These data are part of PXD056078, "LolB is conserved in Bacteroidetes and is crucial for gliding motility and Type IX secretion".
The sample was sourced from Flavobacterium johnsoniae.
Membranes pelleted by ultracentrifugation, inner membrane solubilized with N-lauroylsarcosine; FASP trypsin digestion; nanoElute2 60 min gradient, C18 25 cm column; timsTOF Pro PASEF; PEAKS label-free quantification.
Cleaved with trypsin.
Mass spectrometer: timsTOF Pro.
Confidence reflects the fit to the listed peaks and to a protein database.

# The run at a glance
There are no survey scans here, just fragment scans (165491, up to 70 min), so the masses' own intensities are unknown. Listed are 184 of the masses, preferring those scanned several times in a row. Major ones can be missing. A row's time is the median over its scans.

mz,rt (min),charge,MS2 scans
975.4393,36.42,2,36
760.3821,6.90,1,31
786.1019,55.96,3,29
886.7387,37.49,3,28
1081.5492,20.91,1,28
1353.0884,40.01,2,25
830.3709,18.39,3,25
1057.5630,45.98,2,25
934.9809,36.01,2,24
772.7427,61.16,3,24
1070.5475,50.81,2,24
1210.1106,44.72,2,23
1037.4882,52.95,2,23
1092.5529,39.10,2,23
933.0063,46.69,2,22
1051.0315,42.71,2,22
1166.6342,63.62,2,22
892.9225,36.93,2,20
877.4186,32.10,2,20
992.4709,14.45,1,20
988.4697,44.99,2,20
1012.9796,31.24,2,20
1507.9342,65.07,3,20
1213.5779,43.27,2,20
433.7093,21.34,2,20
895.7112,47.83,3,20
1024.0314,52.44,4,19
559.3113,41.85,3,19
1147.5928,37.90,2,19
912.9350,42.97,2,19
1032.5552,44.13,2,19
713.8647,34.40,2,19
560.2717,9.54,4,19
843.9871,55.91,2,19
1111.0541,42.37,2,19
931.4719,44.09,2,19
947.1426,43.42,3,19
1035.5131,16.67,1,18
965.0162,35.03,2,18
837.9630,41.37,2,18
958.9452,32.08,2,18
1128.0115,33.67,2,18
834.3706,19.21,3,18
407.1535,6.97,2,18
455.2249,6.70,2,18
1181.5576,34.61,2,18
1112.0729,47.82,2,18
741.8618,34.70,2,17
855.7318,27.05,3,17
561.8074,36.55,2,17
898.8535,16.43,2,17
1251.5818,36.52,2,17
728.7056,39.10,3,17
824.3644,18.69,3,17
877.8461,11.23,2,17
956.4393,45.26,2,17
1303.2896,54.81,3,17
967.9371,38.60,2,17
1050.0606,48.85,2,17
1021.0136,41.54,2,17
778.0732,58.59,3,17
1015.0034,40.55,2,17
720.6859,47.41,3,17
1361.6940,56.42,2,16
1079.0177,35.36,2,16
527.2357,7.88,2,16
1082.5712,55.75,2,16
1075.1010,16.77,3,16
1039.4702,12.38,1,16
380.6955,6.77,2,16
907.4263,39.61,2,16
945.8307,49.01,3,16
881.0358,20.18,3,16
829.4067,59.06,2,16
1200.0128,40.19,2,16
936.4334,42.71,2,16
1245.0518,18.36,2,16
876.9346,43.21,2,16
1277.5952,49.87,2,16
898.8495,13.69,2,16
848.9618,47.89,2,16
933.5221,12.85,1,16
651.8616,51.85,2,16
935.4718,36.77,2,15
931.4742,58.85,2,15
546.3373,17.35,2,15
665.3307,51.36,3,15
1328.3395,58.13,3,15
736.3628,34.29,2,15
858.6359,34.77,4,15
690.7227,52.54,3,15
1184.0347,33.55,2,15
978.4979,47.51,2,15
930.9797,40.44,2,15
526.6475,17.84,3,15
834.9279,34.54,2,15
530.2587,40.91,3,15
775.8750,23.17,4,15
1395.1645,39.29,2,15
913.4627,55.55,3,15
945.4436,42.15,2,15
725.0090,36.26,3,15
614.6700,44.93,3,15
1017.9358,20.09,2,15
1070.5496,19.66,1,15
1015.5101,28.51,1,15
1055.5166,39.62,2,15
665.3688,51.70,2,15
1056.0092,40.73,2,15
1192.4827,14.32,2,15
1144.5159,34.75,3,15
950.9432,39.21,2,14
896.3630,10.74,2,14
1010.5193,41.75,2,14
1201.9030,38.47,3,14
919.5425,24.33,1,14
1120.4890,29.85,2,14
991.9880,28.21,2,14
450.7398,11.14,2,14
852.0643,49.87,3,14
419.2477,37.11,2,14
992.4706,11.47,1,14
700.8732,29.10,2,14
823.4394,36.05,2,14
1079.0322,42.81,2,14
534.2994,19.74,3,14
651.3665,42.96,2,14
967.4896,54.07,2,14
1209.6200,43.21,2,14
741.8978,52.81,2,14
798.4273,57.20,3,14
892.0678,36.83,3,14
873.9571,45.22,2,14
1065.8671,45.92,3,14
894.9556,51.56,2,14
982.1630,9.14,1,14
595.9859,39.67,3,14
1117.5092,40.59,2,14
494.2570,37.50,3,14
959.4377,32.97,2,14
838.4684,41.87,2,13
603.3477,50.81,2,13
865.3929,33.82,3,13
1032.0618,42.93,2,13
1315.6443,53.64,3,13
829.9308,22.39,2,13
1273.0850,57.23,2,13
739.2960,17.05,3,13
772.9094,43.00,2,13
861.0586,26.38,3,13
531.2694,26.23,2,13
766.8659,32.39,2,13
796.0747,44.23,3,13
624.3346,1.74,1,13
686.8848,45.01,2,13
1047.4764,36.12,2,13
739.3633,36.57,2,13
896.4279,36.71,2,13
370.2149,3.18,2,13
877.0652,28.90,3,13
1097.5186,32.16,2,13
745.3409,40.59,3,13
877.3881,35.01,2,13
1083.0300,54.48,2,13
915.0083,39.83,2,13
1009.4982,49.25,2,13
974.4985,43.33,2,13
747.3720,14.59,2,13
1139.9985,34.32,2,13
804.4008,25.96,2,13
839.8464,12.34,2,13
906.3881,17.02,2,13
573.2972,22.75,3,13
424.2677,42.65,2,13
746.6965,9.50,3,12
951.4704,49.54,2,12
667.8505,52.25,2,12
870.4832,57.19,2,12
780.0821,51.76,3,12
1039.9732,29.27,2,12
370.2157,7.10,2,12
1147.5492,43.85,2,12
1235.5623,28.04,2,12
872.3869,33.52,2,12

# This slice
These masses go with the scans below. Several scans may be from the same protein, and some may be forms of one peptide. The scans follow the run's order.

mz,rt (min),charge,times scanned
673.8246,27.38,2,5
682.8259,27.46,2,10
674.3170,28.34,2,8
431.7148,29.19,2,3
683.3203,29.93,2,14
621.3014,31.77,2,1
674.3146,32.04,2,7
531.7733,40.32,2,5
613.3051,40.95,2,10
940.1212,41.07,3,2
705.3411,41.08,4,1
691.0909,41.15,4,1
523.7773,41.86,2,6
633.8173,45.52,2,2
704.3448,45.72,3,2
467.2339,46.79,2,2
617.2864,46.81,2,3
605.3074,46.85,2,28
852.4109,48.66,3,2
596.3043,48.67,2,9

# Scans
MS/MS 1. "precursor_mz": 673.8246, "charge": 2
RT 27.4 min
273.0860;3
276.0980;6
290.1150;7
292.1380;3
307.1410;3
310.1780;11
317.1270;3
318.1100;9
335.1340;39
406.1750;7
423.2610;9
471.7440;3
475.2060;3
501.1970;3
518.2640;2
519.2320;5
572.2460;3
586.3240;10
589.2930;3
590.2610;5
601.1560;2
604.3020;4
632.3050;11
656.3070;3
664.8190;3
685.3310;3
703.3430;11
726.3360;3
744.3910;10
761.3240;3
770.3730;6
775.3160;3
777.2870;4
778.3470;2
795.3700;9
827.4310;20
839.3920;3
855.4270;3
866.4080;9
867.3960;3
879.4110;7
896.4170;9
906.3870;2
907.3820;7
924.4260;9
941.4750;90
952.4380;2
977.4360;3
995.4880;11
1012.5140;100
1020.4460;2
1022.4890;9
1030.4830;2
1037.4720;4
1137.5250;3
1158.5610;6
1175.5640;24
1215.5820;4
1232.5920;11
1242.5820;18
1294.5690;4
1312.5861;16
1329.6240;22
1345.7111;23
Sequence: NGYANT(-18.01)ASYLYK 85%
Source protein: Ferritin (Fjoh_0690, A5FM49)
Peak annotations: 307.1410: a3; 310.1780: y2; 317.1270: b3-H2O; 318.1100: b3-NH3; 335.1340: b3; 406.1750: b4; 423.2610: y3; 586.3240: y4; 664.8190: parent-H2O++; 744.3910: y6; 761.3240: b8; 827.4310: y7; 906.3870: b9-H2O; 941.4750: y8; 995.4880: y9-NH3; 1012.5140: y9; 1020.4460: b10-NH3; 1037.4720: b10; 1158.5610: y10-NH3; 1175.5640: y10; 1215.5820: y11-NH3; 1232.5920: y11

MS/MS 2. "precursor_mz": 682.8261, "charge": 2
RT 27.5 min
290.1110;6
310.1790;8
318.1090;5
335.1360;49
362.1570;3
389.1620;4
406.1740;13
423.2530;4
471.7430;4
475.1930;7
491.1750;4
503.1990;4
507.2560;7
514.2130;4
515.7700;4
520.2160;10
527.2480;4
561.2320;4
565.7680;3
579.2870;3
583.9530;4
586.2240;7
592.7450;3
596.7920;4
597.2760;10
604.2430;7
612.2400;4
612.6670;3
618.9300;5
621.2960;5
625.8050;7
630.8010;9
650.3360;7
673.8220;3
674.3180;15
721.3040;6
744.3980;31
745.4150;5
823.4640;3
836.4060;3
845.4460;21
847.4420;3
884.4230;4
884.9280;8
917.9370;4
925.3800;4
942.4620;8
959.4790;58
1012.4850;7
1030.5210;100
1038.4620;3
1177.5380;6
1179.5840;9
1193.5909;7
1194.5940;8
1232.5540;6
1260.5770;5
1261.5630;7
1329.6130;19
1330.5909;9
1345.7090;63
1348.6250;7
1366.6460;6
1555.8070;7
Relative to scan 1, this peptide measures about 18.00 Da heavier. Recurring here: that scan's b3, b4, y2, y3 and y6. Shifted by that mass: scan 1's y7 to 845.4460, y8 to 959.4790, y9 to 1030.5210, y10 to 1193.5909.
Sequence: NGYANTASYLYK 99%
Source protein: Ferritin (Fjoh_0690, A5FM49)
Peak annotations: 310.1790: y2; 318.1090: b3-NH3; 335.1360: b3; 406.1740: b4; 423.2530: y3; 507.2560: y9-NH3++; 515.7700: y9++; 520.2160: b5; 527.2480: internal SYLY; 604.2430: b6-NH3; 625.8050: y11++; 673.8220: parent-H2O++; 674.3180: parent-NH3++; 744.3980: y6; 845.4460: y7; 925.3800: b9-NH3; 942.4620: y8-NH3; 959.4790: y8; 1030.5210: y9; 1038.4620: b10-NH3; 1193.5909: y10; 1194.5940: y10 isotope

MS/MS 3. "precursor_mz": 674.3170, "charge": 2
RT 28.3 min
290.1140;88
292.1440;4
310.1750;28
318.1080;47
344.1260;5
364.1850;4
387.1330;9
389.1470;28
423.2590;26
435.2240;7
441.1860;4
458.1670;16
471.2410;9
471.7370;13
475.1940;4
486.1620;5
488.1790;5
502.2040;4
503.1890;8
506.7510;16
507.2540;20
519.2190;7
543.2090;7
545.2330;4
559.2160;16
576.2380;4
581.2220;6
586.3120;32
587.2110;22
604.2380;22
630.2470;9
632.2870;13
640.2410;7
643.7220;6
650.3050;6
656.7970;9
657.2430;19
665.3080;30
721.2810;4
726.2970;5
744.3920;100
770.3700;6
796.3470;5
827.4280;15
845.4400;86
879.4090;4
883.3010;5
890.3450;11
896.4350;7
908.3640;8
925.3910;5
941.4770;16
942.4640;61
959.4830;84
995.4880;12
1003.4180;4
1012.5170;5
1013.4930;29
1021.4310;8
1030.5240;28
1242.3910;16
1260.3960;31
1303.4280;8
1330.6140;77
Against scan 2, this peptide measures about 17.02 Da lighter. Shared peaks include scan 2's y2, y3, y6, y7, y8 and y9. Moved by the same mass: that scan's b4 to 389.1470, b5 to 503.1890.
Sequence: N(-17.03)GYANTASYLYK 70%
Source protein: Ferritin (Fjoh_0690, A5FM49), if the peptide is right
Peak annotations: 290.1140: a3; 310.1750: y2; 318.1080: b3; 364.1850: y6-NH3++; 389.1470: b4; 423.2590: y3; 435.2240: internal ASYL; 471.2410: y8-H2O++; 471.7370: y8-NH3++; 475.1940: a5; 486.1620: b5-NH3; 503.1890: b5; 506.7510: y9-H2O++; 507.2540: y9-NH3++; 576.2380: a6; 587.2110: b6-NH3; 604.2380: b6; 665.3080: parent-H2O++; 744.3920: y6; 827.4280: y7-H2O; 845.4400: y7; 941.4770: y8-H2O; 942.4640: y8-NH3; 959.4830: y8; 1012.5170: y9-H2O; 1013.4930: y9-NH3; 1021.4310: b10-NH3; 1030.5240: y9

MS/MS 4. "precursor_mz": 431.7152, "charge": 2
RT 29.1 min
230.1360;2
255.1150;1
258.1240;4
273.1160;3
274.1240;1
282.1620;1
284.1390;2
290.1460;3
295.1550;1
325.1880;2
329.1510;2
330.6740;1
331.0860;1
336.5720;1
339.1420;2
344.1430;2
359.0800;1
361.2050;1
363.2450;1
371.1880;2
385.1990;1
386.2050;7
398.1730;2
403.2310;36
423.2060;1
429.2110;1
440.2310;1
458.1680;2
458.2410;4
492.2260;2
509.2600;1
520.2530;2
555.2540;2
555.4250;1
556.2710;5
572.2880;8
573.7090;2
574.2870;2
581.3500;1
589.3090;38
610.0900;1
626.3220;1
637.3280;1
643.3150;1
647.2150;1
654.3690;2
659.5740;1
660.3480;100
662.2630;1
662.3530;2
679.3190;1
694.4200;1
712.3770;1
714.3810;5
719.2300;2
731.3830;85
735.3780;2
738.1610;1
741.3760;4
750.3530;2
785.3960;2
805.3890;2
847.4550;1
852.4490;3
Sequence: MAAWLDR 98%
Source protein: Ferritin (Fjoh_0690, A5FM49)
Peak annotations: 258.1240: internal AW; 273.1160: y2-NH3; 274.1240: b3; 290.1460: y2; 295.1550: y4++; 330.6740: y5++; 386.2050: y3-NH3; 403.2310: y3; 423.2060: parent-NH3++; 572.2880: y4-NH3; 589.3090: y4; 643.3150: y5-NH3; 660.3480: y5; 731.3830: y6

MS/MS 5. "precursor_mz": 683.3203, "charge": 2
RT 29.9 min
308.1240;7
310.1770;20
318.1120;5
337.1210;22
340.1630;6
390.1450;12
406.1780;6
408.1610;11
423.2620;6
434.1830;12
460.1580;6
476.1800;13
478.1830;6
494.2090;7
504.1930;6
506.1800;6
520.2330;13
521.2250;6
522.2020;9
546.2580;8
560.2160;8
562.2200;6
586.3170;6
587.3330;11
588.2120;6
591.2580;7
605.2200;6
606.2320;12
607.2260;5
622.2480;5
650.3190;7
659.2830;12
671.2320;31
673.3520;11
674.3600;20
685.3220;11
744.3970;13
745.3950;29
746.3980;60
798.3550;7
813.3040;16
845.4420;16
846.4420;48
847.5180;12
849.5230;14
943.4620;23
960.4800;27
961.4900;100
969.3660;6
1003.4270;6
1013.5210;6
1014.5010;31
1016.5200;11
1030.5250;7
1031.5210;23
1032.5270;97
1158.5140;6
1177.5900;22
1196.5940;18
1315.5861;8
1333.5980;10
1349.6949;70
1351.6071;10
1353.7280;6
Against scan 2, this peptide measures about 0.99 Da heavier. Shared peaks include scan 2's b4, y2, y3, y6 and y7. Shifted by that mass: that scan's y8 to 960.4800, y9 to 1031.5210.
Sequence: NGYAN(+0.98)TASYLYK 85%; alternatively N(+0.98)GYANTASYLYK 5%
These differ only in where the modification sits.
Source protein: Ferritin (Fjoh_0690, A5FM49)
Peak annotations (best match): 310.1770: y2; 318.1120: b3-NH3; 406.1780: b4; 423.2620: y3; 586.3170: y4; 605.2200: b6-NH3; 622.2480: b6; 673.3520: y5; 744.3970: y6; 845.4420: y7; 960.4800: y8; 1031.5210: y9

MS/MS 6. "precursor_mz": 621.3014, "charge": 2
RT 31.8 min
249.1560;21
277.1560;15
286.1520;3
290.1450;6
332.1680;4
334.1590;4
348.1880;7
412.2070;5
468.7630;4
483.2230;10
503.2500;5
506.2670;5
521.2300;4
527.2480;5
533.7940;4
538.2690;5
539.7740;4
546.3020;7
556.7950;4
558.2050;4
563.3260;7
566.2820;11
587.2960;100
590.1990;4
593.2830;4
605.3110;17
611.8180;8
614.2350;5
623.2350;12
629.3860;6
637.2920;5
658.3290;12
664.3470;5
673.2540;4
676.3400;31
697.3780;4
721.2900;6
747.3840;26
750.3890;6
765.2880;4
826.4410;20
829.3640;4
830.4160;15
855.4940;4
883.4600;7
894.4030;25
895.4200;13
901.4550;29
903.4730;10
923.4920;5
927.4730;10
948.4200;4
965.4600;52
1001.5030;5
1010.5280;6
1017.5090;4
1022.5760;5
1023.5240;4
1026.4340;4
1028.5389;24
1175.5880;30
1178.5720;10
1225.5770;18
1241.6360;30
Sequence: YLAM(+15.99)AAW(+15.99)LDR 75%
Source protein: Ferritin (Fjoh_0690, A5FM49), if the peptide is right
Peak annotations: 249.1560: a2; 277.1560: b2; 290.1450: y2; 348.1880: b3; 483.2230: y8++; 539.7740: y9++; 587.2960: y4-H2O; 605.3110: y4; 637.2920: b6; 658.3290: y5-H2O; 676.3400: y5; 747.3840: y6; 830.4160: y7-CH4SO; 894.4030: y7; 901.4550: y8-CH4SO; 948.4200: y8-NH3; 965.4600: y8

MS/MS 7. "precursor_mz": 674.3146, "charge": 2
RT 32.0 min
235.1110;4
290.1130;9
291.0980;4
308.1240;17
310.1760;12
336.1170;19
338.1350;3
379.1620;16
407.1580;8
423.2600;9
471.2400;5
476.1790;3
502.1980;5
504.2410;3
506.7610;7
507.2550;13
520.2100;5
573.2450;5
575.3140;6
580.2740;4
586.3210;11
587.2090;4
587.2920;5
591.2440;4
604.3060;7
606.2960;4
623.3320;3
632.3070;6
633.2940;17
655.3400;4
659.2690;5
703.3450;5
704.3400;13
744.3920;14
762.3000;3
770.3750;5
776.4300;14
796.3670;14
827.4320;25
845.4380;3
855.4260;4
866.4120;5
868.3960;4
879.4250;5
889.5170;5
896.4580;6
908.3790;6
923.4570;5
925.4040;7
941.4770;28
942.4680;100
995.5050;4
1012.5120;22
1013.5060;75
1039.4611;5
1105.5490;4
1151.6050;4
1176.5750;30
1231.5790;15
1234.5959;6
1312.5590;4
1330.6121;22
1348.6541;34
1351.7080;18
Against scan 2, this peptide measures about 17.02 Da lighter. Recurring here: that scan's y2, y3, y6 and y7. Shifted by that mass, divided by the ion's charge: scan 2's y8 to 942.4680, y9 to 1013.5060, y9++ to 507.2550, y10 to 1176.5750.
Sequence: NGYAN(-17.03)TASYLYK 75%
Source protein: Ferritin (Fjoh_0690, A5FM49), if the peptide is right
Peak annotations: 310.1760: y2; 423.2600: y3; 507.2550: y9++; 580.2740: y10-NH3++; 586.3210: y4; 587.2090: b6-NH3; 655.3400: y5-H2O; 744.3920: y6; 762.3000: b8; 827.4320: y7-H2O; 845.4380: y7; 942.4680: y8; 1013.5060: y9; 1176.5750: y10

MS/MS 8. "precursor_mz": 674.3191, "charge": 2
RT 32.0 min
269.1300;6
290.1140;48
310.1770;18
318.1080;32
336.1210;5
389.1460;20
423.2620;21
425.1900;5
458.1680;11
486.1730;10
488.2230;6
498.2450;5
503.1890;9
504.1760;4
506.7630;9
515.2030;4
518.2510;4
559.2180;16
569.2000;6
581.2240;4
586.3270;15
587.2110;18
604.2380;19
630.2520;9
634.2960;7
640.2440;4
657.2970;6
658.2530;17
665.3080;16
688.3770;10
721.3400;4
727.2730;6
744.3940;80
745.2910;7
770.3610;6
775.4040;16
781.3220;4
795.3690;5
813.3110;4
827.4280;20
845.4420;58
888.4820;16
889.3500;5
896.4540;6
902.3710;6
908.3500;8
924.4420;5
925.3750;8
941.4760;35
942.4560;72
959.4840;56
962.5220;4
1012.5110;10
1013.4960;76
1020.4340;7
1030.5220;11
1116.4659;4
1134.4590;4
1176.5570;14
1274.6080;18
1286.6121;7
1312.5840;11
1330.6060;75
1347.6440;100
Sequence: no peptide assigned

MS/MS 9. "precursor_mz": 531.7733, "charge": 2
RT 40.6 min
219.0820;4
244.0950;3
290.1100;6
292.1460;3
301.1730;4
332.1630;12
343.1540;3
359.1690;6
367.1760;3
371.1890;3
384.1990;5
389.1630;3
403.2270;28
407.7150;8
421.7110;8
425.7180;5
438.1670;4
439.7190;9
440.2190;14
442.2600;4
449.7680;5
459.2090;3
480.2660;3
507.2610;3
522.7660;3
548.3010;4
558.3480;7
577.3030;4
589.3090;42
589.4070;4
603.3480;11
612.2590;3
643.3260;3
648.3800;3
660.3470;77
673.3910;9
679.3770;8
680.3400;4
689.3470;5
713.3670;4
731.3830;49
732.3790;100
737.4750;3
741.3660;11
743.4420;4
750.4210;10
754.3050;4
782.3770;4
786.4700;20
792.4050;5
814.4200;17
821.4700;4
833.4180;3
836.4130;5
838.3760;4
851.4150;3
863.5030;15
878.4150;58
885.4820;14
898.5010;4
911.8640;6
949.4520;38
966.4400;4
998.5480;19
Relative to scan 4, the neutral mass is about 200.12 Da heavier. Shared peaks include that scan's y3, y4, y5 and y6.
Sequence: LAM(+15.99)AAWLDR 99%
Source protein: Ferritin (Fjoh_0690, A5FM49)
Peak annotations: 332.1630: b3; 403.2270: y3; 407.7150: y7-CH4SO++; 439.7190: y7++; 522.7660: parent-H2O++; 589.3090: y4; 643.3260: y5-NH3; 660.3470: y5; 713.3670: y6-H2O; 731.3830: y6; 814.4200: y7-CH4SO; 878.4150: y7; 949.4520: y8

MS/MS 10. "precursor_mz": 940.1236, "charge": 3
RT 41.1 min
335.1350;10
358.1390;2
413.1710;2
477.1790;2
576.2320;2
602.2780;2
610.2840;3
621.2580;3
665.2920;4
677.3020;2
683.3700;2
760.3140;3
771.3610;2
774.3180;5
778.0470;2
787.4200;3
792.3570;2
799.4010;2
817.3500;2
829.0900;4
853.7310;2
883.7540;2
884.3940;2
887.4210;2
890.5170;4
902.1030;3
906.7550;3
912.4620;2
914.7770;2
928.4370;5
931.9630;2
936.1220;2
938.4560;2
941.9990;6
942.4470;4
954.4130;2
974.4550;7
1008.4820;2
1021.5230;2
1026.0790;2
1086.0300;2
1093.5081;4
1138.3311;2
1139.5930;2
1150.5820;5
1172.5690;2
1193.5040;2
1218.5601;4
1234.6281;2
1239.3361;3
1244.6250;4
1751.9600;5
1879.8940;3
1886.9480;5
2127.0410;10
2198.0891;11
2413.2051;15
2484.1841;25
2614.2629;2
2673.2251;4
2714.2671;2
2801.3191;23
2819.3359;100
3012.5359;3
Sequence: NGYANTASYLYK(+57.02)QAEEEREHFLK 15%; alternatively NGYANTASYLYKQAEEEREH(+57.02)FLK 15%
These differ only in where the modification sits.
Source protein: Ferritin (Fjoh_0690, A5FM49), if the peptide is right
Peak annotations (best match): 335.1350: b3; 621.2580: b6; 902.1030: y22+++; 1218.5601: b11; 2127.0410: y16; 2198.0891: y17; 2413.2051: y19; 2484.1841: y20

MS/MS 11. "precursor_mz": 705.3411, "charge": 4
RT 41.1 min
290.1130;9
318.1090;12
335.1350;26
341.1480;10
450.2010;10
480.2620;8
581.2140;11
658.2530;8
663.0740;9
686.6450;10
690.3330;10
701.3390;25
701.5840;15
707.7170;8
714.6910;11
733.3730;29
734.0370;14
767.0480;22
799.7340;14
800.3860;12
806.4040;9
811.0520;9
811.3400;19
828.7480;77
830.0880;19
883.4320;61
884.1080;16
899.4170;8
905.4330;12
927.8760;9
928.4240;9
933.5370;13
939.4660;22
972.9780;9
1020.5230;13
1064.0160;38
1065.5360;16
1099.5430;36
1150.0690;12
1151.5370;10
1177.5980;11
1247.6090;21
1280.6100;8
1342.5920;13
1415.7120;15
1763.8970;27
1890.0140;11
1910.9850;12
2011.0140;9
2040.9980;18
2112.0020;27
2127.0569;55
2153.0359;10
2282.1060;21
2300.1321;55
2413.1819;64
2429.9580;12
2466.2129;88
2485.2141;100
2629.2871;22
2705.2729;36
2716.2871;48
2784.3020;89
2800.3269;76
Sequence: NGYANTASYLYK(+57.02)QAEEEREHFLK 30%; alternatively NGYANTASYLYKQAEEEREH(+57.02)FLK 5%
These differ only in where the modification sits.
Source protein: Ferritin (Fjoh_0690, A5FM49), if the peptide is right
Peak annotations (best match): 318.1090: b3-NH3; 335.1350: b3; 450.2010: internal YANT; 733.3730: y17+++; 767.0480: y18+++; 828.7480: y20+++; 1020.5230: y15++; 1064.0160: y16++; 1099.5430: y17++; 1150.0690: y18++; 1415.7120: y11; 1763.8970: y13; 2127.0569: y16; 2282.1060: y18-NH3; 2413.1819: y19; 2466.2129: y20-H2O; 2629.2871: y21-H2O

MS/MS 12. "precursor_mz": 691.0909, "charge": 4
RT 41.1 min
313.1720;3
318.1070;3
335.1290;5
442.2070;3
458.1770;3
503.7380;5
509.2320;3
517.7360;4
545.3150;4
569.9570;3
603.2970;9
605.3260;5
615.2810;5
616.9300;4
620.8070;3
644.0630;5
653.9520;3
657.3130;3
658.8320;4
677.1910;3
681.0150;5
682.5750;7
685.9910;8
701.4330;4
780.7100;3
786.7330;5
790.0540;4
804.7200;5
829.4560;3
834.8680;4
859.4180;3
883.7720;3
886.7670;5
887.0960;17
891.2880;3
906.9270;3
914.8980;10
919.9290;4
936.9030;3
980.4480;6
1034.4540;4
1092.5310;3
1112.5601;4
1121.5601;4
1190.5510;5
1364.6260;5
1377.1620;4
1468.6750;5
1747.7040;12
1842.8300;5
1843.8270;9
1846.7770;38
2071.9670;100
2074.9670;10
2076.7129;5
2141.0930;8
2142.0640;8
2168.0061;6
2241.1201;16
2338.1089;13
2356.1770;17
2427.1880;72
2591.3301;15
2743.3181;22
Against scan 2, this peptide measures about 1396.70 Da heavier. Recurring here: scan 2's b3. Shifted by that mass: that scan's y6 to 2141.0930 (y17 here), y8 to 2356.1770 (y19 here), y9 to 2427.1880 (y20 here).
Sequence: NGYANTASYLYKQAEEEREHFLK 60%
Source protein: Ferritin (Fjoh_0690, A5FM49), if the peptide is right
Peak annotations: 318.1070: b3-NH3; 335.1290: b3; 829.4560: y6; 1112.5601: y18-H2O++; 1121.5601: y18++; 2071.9670: b18-NH3; 2141.0930: y17; 2338.1089: y19-H2O; 2356.1770: y19; 2427.1880: y20

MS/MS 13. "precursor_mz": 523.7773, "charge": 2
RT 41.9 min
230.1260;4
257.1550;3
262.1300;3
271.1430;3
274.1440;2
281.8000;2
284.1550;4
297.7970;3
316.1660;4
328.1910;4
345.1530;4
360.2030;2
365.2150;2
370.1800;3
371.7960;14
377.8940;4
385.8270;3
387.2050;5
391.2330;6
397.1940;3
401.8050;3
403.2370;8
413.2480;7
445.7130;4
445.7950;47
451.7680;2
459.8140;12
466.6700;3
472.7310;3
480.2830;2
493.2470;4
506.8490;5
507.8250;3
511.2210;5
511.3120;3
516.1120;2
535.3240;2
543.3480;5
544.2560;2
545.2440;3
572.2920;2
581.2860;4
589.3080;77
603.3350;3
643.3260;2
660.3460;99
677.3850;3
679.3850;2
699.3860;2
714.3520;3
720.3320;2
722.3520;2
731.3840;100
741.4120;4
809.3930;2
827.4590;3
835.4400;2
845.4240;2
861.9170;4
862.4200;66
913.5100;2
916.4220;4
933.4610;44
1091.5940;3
Compared with scan 9, the neutral mass is about 15.99 Da lighter. Shared peaks include that scan's y4, y5 and y6. Shifted by that mass: that scan's b3 to 316.1660, y7 to 862.4200, y8 to 933.4610.
Sequence: LAMAAWLDR 99%
Source protein: Ferritin (Fjoh_0690, A5FM49)
Peak annotations: 316.1660: b3; 387.2050: b4; 589.3080: y4; 643.3260: y5-NH3; 660.3460: y5; 714.3520: y6-NH3; 731.3840: y6; 862.4200: y7; 933.4610: y8

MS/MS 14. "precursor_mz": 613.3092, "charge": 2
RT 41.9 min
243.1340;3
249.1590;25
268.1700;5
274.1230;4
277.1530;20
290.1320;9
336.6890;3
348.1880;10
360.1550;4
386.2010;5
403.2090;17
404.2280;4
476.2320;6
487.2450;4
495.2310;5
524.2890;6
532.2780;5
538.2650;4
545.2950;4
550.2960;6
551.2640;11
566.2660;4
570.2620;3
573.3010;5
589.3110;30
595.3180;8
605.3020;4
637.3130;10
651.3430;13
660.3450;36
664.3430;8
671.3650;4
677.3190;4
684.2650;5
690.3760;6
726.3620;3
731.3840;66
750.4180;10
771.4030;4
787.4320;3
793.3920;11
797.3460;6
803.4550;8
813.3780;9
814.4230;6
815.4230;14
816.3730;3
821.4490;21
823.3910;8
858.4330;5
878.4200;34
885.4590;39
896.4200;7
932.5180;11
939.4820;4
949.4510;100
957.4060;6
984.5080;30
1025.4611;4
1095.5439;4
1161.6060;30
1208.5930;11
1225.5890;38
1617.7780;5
Against scan 9, the neutral mass is about 163.07 Da heavier. The peaks in common include scan 9's y4, y5, y6, y7 and y8. Shifted by that mass: that scan's b3 to 495.2310 (b4 here).
Sequence: YLAM(+15.99)AAWLDR 99%
Source protein: Ferritin (Fjoh_0690, A5FM49)
Peak annotations: 249.1590: a2; 277.1530: b2; 348.1880: b3; 386.2010: y3-NH3; 495.2310: b4; 566.2660: b5; 573.3010: b6-CH4SO; 589.3110: y4; 637.3130: b6; 660.3450: y5; 731.3840: y6; 814.4230: y7-CH4SO; 823.3910: b7; 878.4200: y7; 885.4590: y8-CH4SO; 949.4510: y8

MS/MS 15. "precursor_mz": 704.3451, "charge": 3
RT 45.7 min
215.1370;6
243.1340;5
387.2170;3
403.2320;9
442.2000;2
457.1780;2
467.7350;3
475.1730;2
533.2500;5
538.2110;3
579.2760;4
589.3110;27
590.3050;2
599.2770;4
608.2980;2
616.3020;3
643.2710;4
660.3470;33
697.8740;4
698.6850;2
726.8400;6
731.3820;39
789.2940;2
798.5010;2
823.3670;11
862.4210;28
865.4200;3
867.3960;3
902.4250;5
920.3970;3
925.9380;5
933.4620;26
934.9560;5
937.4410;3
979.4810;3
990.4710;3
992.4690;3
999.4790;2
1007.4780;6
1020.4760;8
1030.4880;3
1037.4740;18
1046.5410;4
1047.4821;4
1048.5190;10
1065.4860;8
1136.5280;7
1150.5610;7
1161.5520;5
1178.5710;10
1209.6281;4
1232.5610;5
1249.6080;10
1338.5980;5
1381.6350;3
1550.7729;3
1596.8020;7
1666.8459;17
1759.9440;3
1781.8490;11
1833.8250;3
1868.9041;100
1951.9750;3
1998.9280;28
Relative to scan 13, this peptide measures about 1064.47 Da heavier. The peaks in common include that scan's y4, y5, y6, y7 and y8.
Sequence: LESDASNK(+57.02)YLAMAAWLDR 90%
Source protein: Ferritin (Fjoh_0690, A5FM49)
Peak annotations: 215.1370: a2; 243.1340: b2; 403.2320: y3; 533.2500: b9++; 589.3110: y4; 616.3020: b11-H2O++; 660.3470: y5; 697.8740: y11++; 731.3820: y6; 862.4210: y7; 902.4250: b8; 925.9380: y16-H2O++; 933.4620: y8; 934.9560: y16++; 990.4710: y17-H2O++; 999.4790: y17++; 1046.5410: y9; 1047.4821: b9-H2O; 1065.4860: b9; 1161.5520: b10-NH3; 1178.5710: b10; 1209.6281: y10; 1249.6080: b11; 1666.8459: y14; 1781.8490: y15; 1868.9041: y16

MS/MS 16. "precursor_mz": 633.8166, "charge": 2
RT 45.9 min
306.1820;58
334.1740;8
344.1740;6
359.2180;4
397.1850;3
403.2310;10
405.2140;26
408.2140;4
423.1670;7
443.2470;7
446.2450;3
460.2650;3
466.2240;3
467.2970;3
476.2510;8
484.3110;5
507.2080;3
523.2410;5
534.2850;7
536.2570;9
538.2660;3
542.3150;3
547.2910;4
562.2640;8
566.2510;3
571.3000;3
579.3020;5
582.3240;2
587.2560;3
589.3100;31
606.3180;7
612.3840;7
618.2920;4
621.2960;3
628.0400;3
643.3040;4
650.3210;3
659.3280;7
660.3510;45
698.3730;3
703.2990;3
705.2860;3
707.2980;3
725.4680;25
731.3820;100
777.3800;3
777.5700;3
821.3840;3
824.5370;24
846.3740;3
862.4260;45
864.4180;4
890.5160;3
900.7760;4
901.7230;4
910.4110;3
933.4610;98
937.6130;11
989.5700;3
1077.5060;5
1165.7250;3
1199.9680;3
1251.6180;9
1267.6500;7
Against scan 14, the neutral mass is about 41.01 Da heavier. Shared peaks include that scan's y4, y5 and y6. Shifted by that mass: that scan's b4 to 536.2570, b7 to 864.4180.
Sequence: (+57.02)-YLAMAAWLDR 70%
Source protein: Ferritin (Fjoh_0690, A5FM49), if the peptide is right
Peak annotations: 306.1820: a2; 334.1740: b2; 403.2310: y3; 405.2140: b3; 536.2570: b4; 571.3000: y4-H2O; 589.3100: y4; 660.3510: y5; 731.3820: y6; 862.4260: y7; 864.4180: b7; 933.4610: y8

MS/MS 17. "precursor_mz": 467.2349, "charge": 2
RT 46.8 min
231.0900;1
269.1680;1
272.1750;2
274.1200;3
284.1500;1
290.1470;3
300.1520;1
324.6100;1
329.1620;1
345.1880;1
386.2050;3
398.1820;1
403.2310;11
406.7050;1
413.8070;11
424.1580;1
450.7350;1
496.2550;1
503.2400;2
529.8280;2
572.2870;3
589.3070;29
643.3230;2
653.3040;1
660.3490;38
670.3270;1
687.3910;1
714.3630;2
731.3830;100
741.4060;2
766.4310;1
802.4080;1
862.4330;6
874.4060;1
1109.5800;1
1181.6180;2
Relative to scan 4, the neutral mass is about 71.04 Da heavier. The peaks in common include that scan's y2, y3, y4, y5 and y6.
Sequence: AMAAWLDR 99%
Source protein: Ferritin (Fjoh_0690, A5FM49)
Peak annotations: 274.1200: b3; 290.1470: y2; 329.1620: internal AAW; 386.2050: y3-NH3; 403.2310: y3; 572.2870: y4-NH3; 589.3070: y4; 643.3230: y5-NH3; 660.3490: y5; 714.3630: y6-NH3; 731.3830: y6; 862.4330: y7

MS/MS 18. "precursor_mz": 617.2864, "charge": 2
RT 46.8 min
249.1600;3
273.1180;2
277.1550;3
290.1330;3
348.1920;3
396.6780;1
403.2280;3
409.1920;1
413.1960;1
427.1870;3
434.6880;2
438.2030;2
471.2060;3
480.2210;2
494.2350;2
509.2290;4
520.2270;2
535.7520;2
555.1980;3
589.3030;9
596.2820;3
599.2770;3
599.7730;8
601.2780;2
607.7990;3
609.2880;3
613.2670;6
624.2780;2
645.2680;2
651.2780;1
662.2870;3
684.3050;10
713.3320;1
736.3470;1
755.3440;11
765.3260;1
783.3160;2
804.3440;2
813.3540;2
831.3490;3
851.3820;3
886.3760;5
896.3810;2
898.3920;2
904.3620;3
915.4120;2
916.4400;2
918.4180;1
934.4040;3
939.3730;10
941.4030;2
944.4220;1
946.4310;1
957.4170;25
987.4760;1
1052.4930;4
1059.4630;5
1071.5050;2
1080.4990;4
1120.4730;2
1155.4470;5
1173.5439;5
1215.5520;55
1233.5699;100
Sequence: unassigned

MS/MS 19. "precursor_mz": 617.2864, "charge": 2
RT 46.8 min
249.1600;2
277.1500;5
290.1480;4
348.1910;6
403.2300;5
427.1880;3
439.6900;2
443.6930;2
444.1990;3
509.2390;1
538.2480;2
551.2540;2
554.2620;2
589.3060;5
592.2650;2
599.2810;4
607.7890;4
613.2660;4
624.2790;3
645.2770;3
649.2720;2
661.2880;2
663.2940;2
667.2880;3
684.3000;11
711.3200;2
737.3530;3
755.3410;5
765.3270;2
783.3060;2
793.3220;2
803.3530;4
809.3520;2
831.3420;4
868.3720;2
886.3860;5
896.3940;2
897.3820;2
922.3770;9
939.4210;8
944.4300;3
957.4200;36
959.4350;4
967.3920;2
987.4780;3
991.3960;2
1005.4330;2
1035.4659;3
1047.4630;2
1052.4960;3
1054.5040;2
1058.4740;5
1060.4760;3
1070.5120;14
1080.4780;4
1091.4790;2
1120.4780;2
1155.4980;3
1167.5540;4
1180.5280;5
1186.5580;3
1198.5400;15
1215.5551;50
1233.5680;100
Sequence: unknown

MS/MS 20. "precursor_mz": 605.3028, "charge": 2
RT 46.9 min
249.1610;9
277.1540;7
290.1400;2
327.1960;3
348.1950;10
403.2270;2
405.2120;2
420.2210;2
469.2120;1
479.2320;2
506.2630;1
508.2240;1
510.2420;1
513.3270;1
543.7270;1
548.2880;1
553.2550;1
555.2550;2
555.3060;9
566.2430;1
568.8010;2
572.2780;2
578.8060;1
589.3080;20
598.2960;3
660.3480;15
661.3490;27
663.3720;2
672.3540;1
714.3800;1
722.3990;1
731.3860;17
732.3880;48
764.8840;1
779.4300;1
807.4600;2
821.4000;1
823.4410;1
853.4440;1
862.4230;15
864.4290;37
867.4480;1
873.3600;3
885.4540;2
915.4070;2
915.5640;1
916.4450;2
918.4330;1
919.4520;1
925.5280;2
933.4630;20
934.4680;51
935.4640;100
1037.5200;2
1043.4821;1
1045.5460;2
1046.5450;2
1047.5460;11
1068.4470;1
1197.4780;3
Compared with scan 14, the neutral mass is about 16.01 Da lighter. The peaks in common include that scan's b2, b3, y4, y5 and y6. Shifted by that mass: that scan's y7 to 862.4230.
Sequence: YLAMAAWLDR 90%
Source protein: Ferritin (Fjoh_0690, A5FM49)
Peak annotations: 249.1610: a2; 277.1540: b2; 348.1950: b3; 403.2270: y3; 479.2320: b4; 572.2780: y4-NH3; 589.3080: y4; 660.3480: y5; 731.3860: y6; 862.4230: y7; 916.4450: y8-NH3; 933.4630: y8; 1046.5450: y9

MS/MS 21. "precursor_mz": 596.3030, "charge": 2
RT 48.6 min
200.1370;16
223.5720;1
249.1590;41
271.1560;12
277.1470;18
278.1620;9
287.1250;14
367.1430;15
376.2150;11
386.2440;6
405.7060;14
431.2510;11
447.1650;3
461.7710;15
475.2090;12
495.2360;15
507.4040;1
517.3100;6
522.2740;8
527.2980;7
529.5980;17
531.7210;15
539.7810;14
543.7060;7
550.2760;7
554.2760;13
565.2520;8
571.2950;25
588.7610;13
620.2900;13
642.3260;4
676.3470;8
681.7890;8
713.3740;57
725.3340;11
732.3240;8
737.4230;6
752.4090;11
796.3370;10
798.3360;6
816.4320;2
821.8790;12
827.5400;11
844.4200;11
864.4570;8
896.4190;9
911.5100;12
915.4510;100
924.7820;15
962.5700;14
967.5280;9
Against scan 20, the neutral mass is about 18.00 Da lighter. Shifted by that mass: that scan's y4 to 571.2950, y6 to 713.3740, y7 to 844.4200, y8 to 915.4510.
Sequence: YLAMAAWLD(-18.01)R 85%
Source protein: Ferritin (Fjoh_0690, A5FM49)
Peak annotations: 249.1590: a2; 522.2740: a5; 550.2760: b5; 554.2760: y4-NH3; 571.2950: y4; 642.3260: y5; 713.3740: y6; 844.4200: y7; 915.4510: y8

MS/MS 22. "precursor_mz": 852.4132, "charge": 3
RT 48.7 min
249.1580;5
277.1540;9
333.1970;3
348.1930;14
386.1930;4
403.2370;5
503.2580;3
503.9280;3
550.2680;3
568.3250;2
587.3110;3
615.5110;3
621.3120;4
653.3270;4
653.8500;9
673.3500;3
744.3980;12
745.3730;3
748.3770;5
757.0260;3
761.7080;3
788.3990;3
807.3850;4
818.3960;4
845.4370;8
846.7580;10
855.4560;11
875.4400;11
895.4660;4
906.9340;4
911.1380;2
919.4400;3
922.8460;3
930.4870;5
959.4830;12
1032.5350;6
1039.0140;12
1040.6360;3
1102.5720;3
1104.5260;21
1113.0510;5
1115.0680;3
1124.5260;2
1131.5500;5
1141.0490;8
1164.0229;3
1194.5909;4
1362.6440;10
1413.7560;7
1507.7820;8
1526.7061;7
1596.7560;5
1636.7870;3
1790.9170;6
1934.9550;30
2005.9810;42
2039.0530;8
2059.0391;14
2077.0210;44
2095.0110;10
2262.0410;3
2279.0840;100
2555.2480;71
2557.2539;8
Compared with scan 2, this peptide measures about 1190.58 Da heavier. Shared peaks include scan 2's y6, y7 and y8. Moved by the same mass: scan 2's b4 to 1596.7560 (b14 here).
Sequence: YLAMAAWLDRNGYANTASYLYK 99%
Source protein: Ferritin (Fjoh_0690, A5FM49)
Peak annotations: 249.1580: a2; 277.1540: b2; 348.1930: b3; 550.2680: b5; 621.3120: b6; 653.3270: b11++; 673.3500: y5; 744.3980: y6; 807.3850: b7; 818.3960: y14++; 845.4370: y7; 846.7580: parent-NH3+++; 959.4830: y8; 1039.0140: y18++; 1104.5260: y19++; 1131.5500: y20-NH3++; 1362.6440: b12; 1596.7560: b14; 1934.9550: y16; 2005.9810: y17; 2059.0391: y18-H2O; 2077.0210: y18; 2262.0410: y20-NH3; 2279.0840: y20; 2555.2480: parent

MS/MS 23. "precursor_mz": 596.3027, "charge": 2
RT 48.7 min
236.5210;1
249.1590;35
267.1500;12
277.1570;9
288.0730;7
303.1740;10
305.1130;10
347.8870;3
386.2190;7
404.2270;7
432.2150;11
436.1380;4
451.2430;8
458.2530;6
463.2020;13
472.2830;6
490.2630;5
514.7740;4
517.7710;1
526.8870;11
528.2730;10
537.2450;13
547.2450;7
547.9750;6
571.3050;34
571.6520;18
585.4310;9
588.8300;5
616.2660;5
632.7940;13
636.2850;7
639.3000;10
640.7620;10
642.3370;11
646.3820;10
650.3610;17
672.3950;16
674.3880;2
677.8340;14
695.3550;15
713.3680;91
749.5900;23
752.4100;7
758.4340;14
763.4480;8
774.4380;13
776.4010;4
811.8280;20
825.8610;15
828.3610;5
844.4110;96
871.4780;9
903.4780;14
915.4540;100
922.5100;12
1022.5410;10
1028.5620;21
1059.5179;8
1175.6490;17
Same precursor as scan 21 and at about the same time. Recurring here: scan 21's y4, y5, y6, y7 and y8.
Sequence: YLAMAAWLD(-18.01)R 85%
Source protein: Ferritin (Fjoh_0690, A5FM49)
Peak annotations: 249.1590: a2; 277.1570: b2; 514.7740: y9++; 571.3050: y4; 642.3370: y5; 695.3550: y6-H2O; 713.3680: y6; 844.4110: y7; 915.4540: y8

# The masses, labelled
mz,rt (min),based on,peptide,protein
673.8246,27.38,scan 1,NGYANT(-18.01)ASYLYK,Ferritin (A5FM49)
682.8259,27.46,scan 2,NGYANTASYLYK,Ferritin (A5FM49)
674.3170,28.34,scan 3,N(-17.03)GYANTASYLYK (uncertain),"Ferritin (A5FM49), if the peptide is right"
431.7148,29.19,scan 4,MAAWLDR,Ferritin (A5FM49)
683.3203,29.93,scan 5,NGYAN(+0.98)TASYLYK (site uncertain),Ferritin (A5FM49)
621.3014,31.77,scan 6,YLAM(+15.99)AAW(+15.99)LDR (uncertain),"Ferritin (A5FM49), if the peptide is right"
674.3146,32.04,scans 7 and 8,NGYAN(-17.03)TASYLYK (uncertain),"Ferritin (A5FM49), if the peptide is right"
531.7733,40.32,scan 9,LAM(+15.99)AAWLDR,Ferritin (A5FM49)
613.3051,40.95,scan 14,YLAM(+15.99)AAWLDR,Ferritin (A5FM49)
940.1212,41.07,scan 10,NGYANTASYLYK(+57.02)QAEEEREHFLK (only a guess),"Ferritin (A5FM49), if the peptide is right"
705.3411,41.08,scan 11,NGYANTASYLYK(+57.02)QAEEEREHFLK (only a guess),"Ferritin (A5FM49), if the peptide is right"
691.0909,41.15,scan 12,NGYANTASYLYKQAEEEREHFLK (uncertain),"Ferritin (A5FM49), if the peptide is right"
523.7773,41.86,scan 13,LAMAAWLDR,Ferritin (A5FM49)
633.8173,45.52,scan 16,(+57.02)-YLAMAAWLDR (uncertain),"Ferritin (A5FM49), if the peptide is right"
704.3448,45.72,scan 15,LESDASNK(+57.02)YLAMAAWLDR,Ferritin (A5FM49)
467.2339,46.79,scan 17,AMAAWLDR,Ferritin (A5FM49)
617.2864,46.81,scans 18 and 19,not assigned,-
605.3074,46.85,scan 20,YLAMAAWLDR,Ferritin (A5FM49)
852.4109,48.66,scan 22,YLAMAAWLDRNGYANTASYLYK,Ferritin (A5FM49)
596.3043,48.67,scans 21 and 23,YLAMAAWLD(-18.01)R,Ferritin (A5FM49)

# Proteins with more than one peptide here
- Scans 1, 2, 4, 5, 9, 13, 14, 15, 17, 20, 21, 22 and 23: 7 peptides of Ferritin (Fjoh_0690, A5FM49). These scans cover residues 25-54 of its 172 residues. Scans 3, 6, 7, 10, 11, 12 and 16 may belong here too.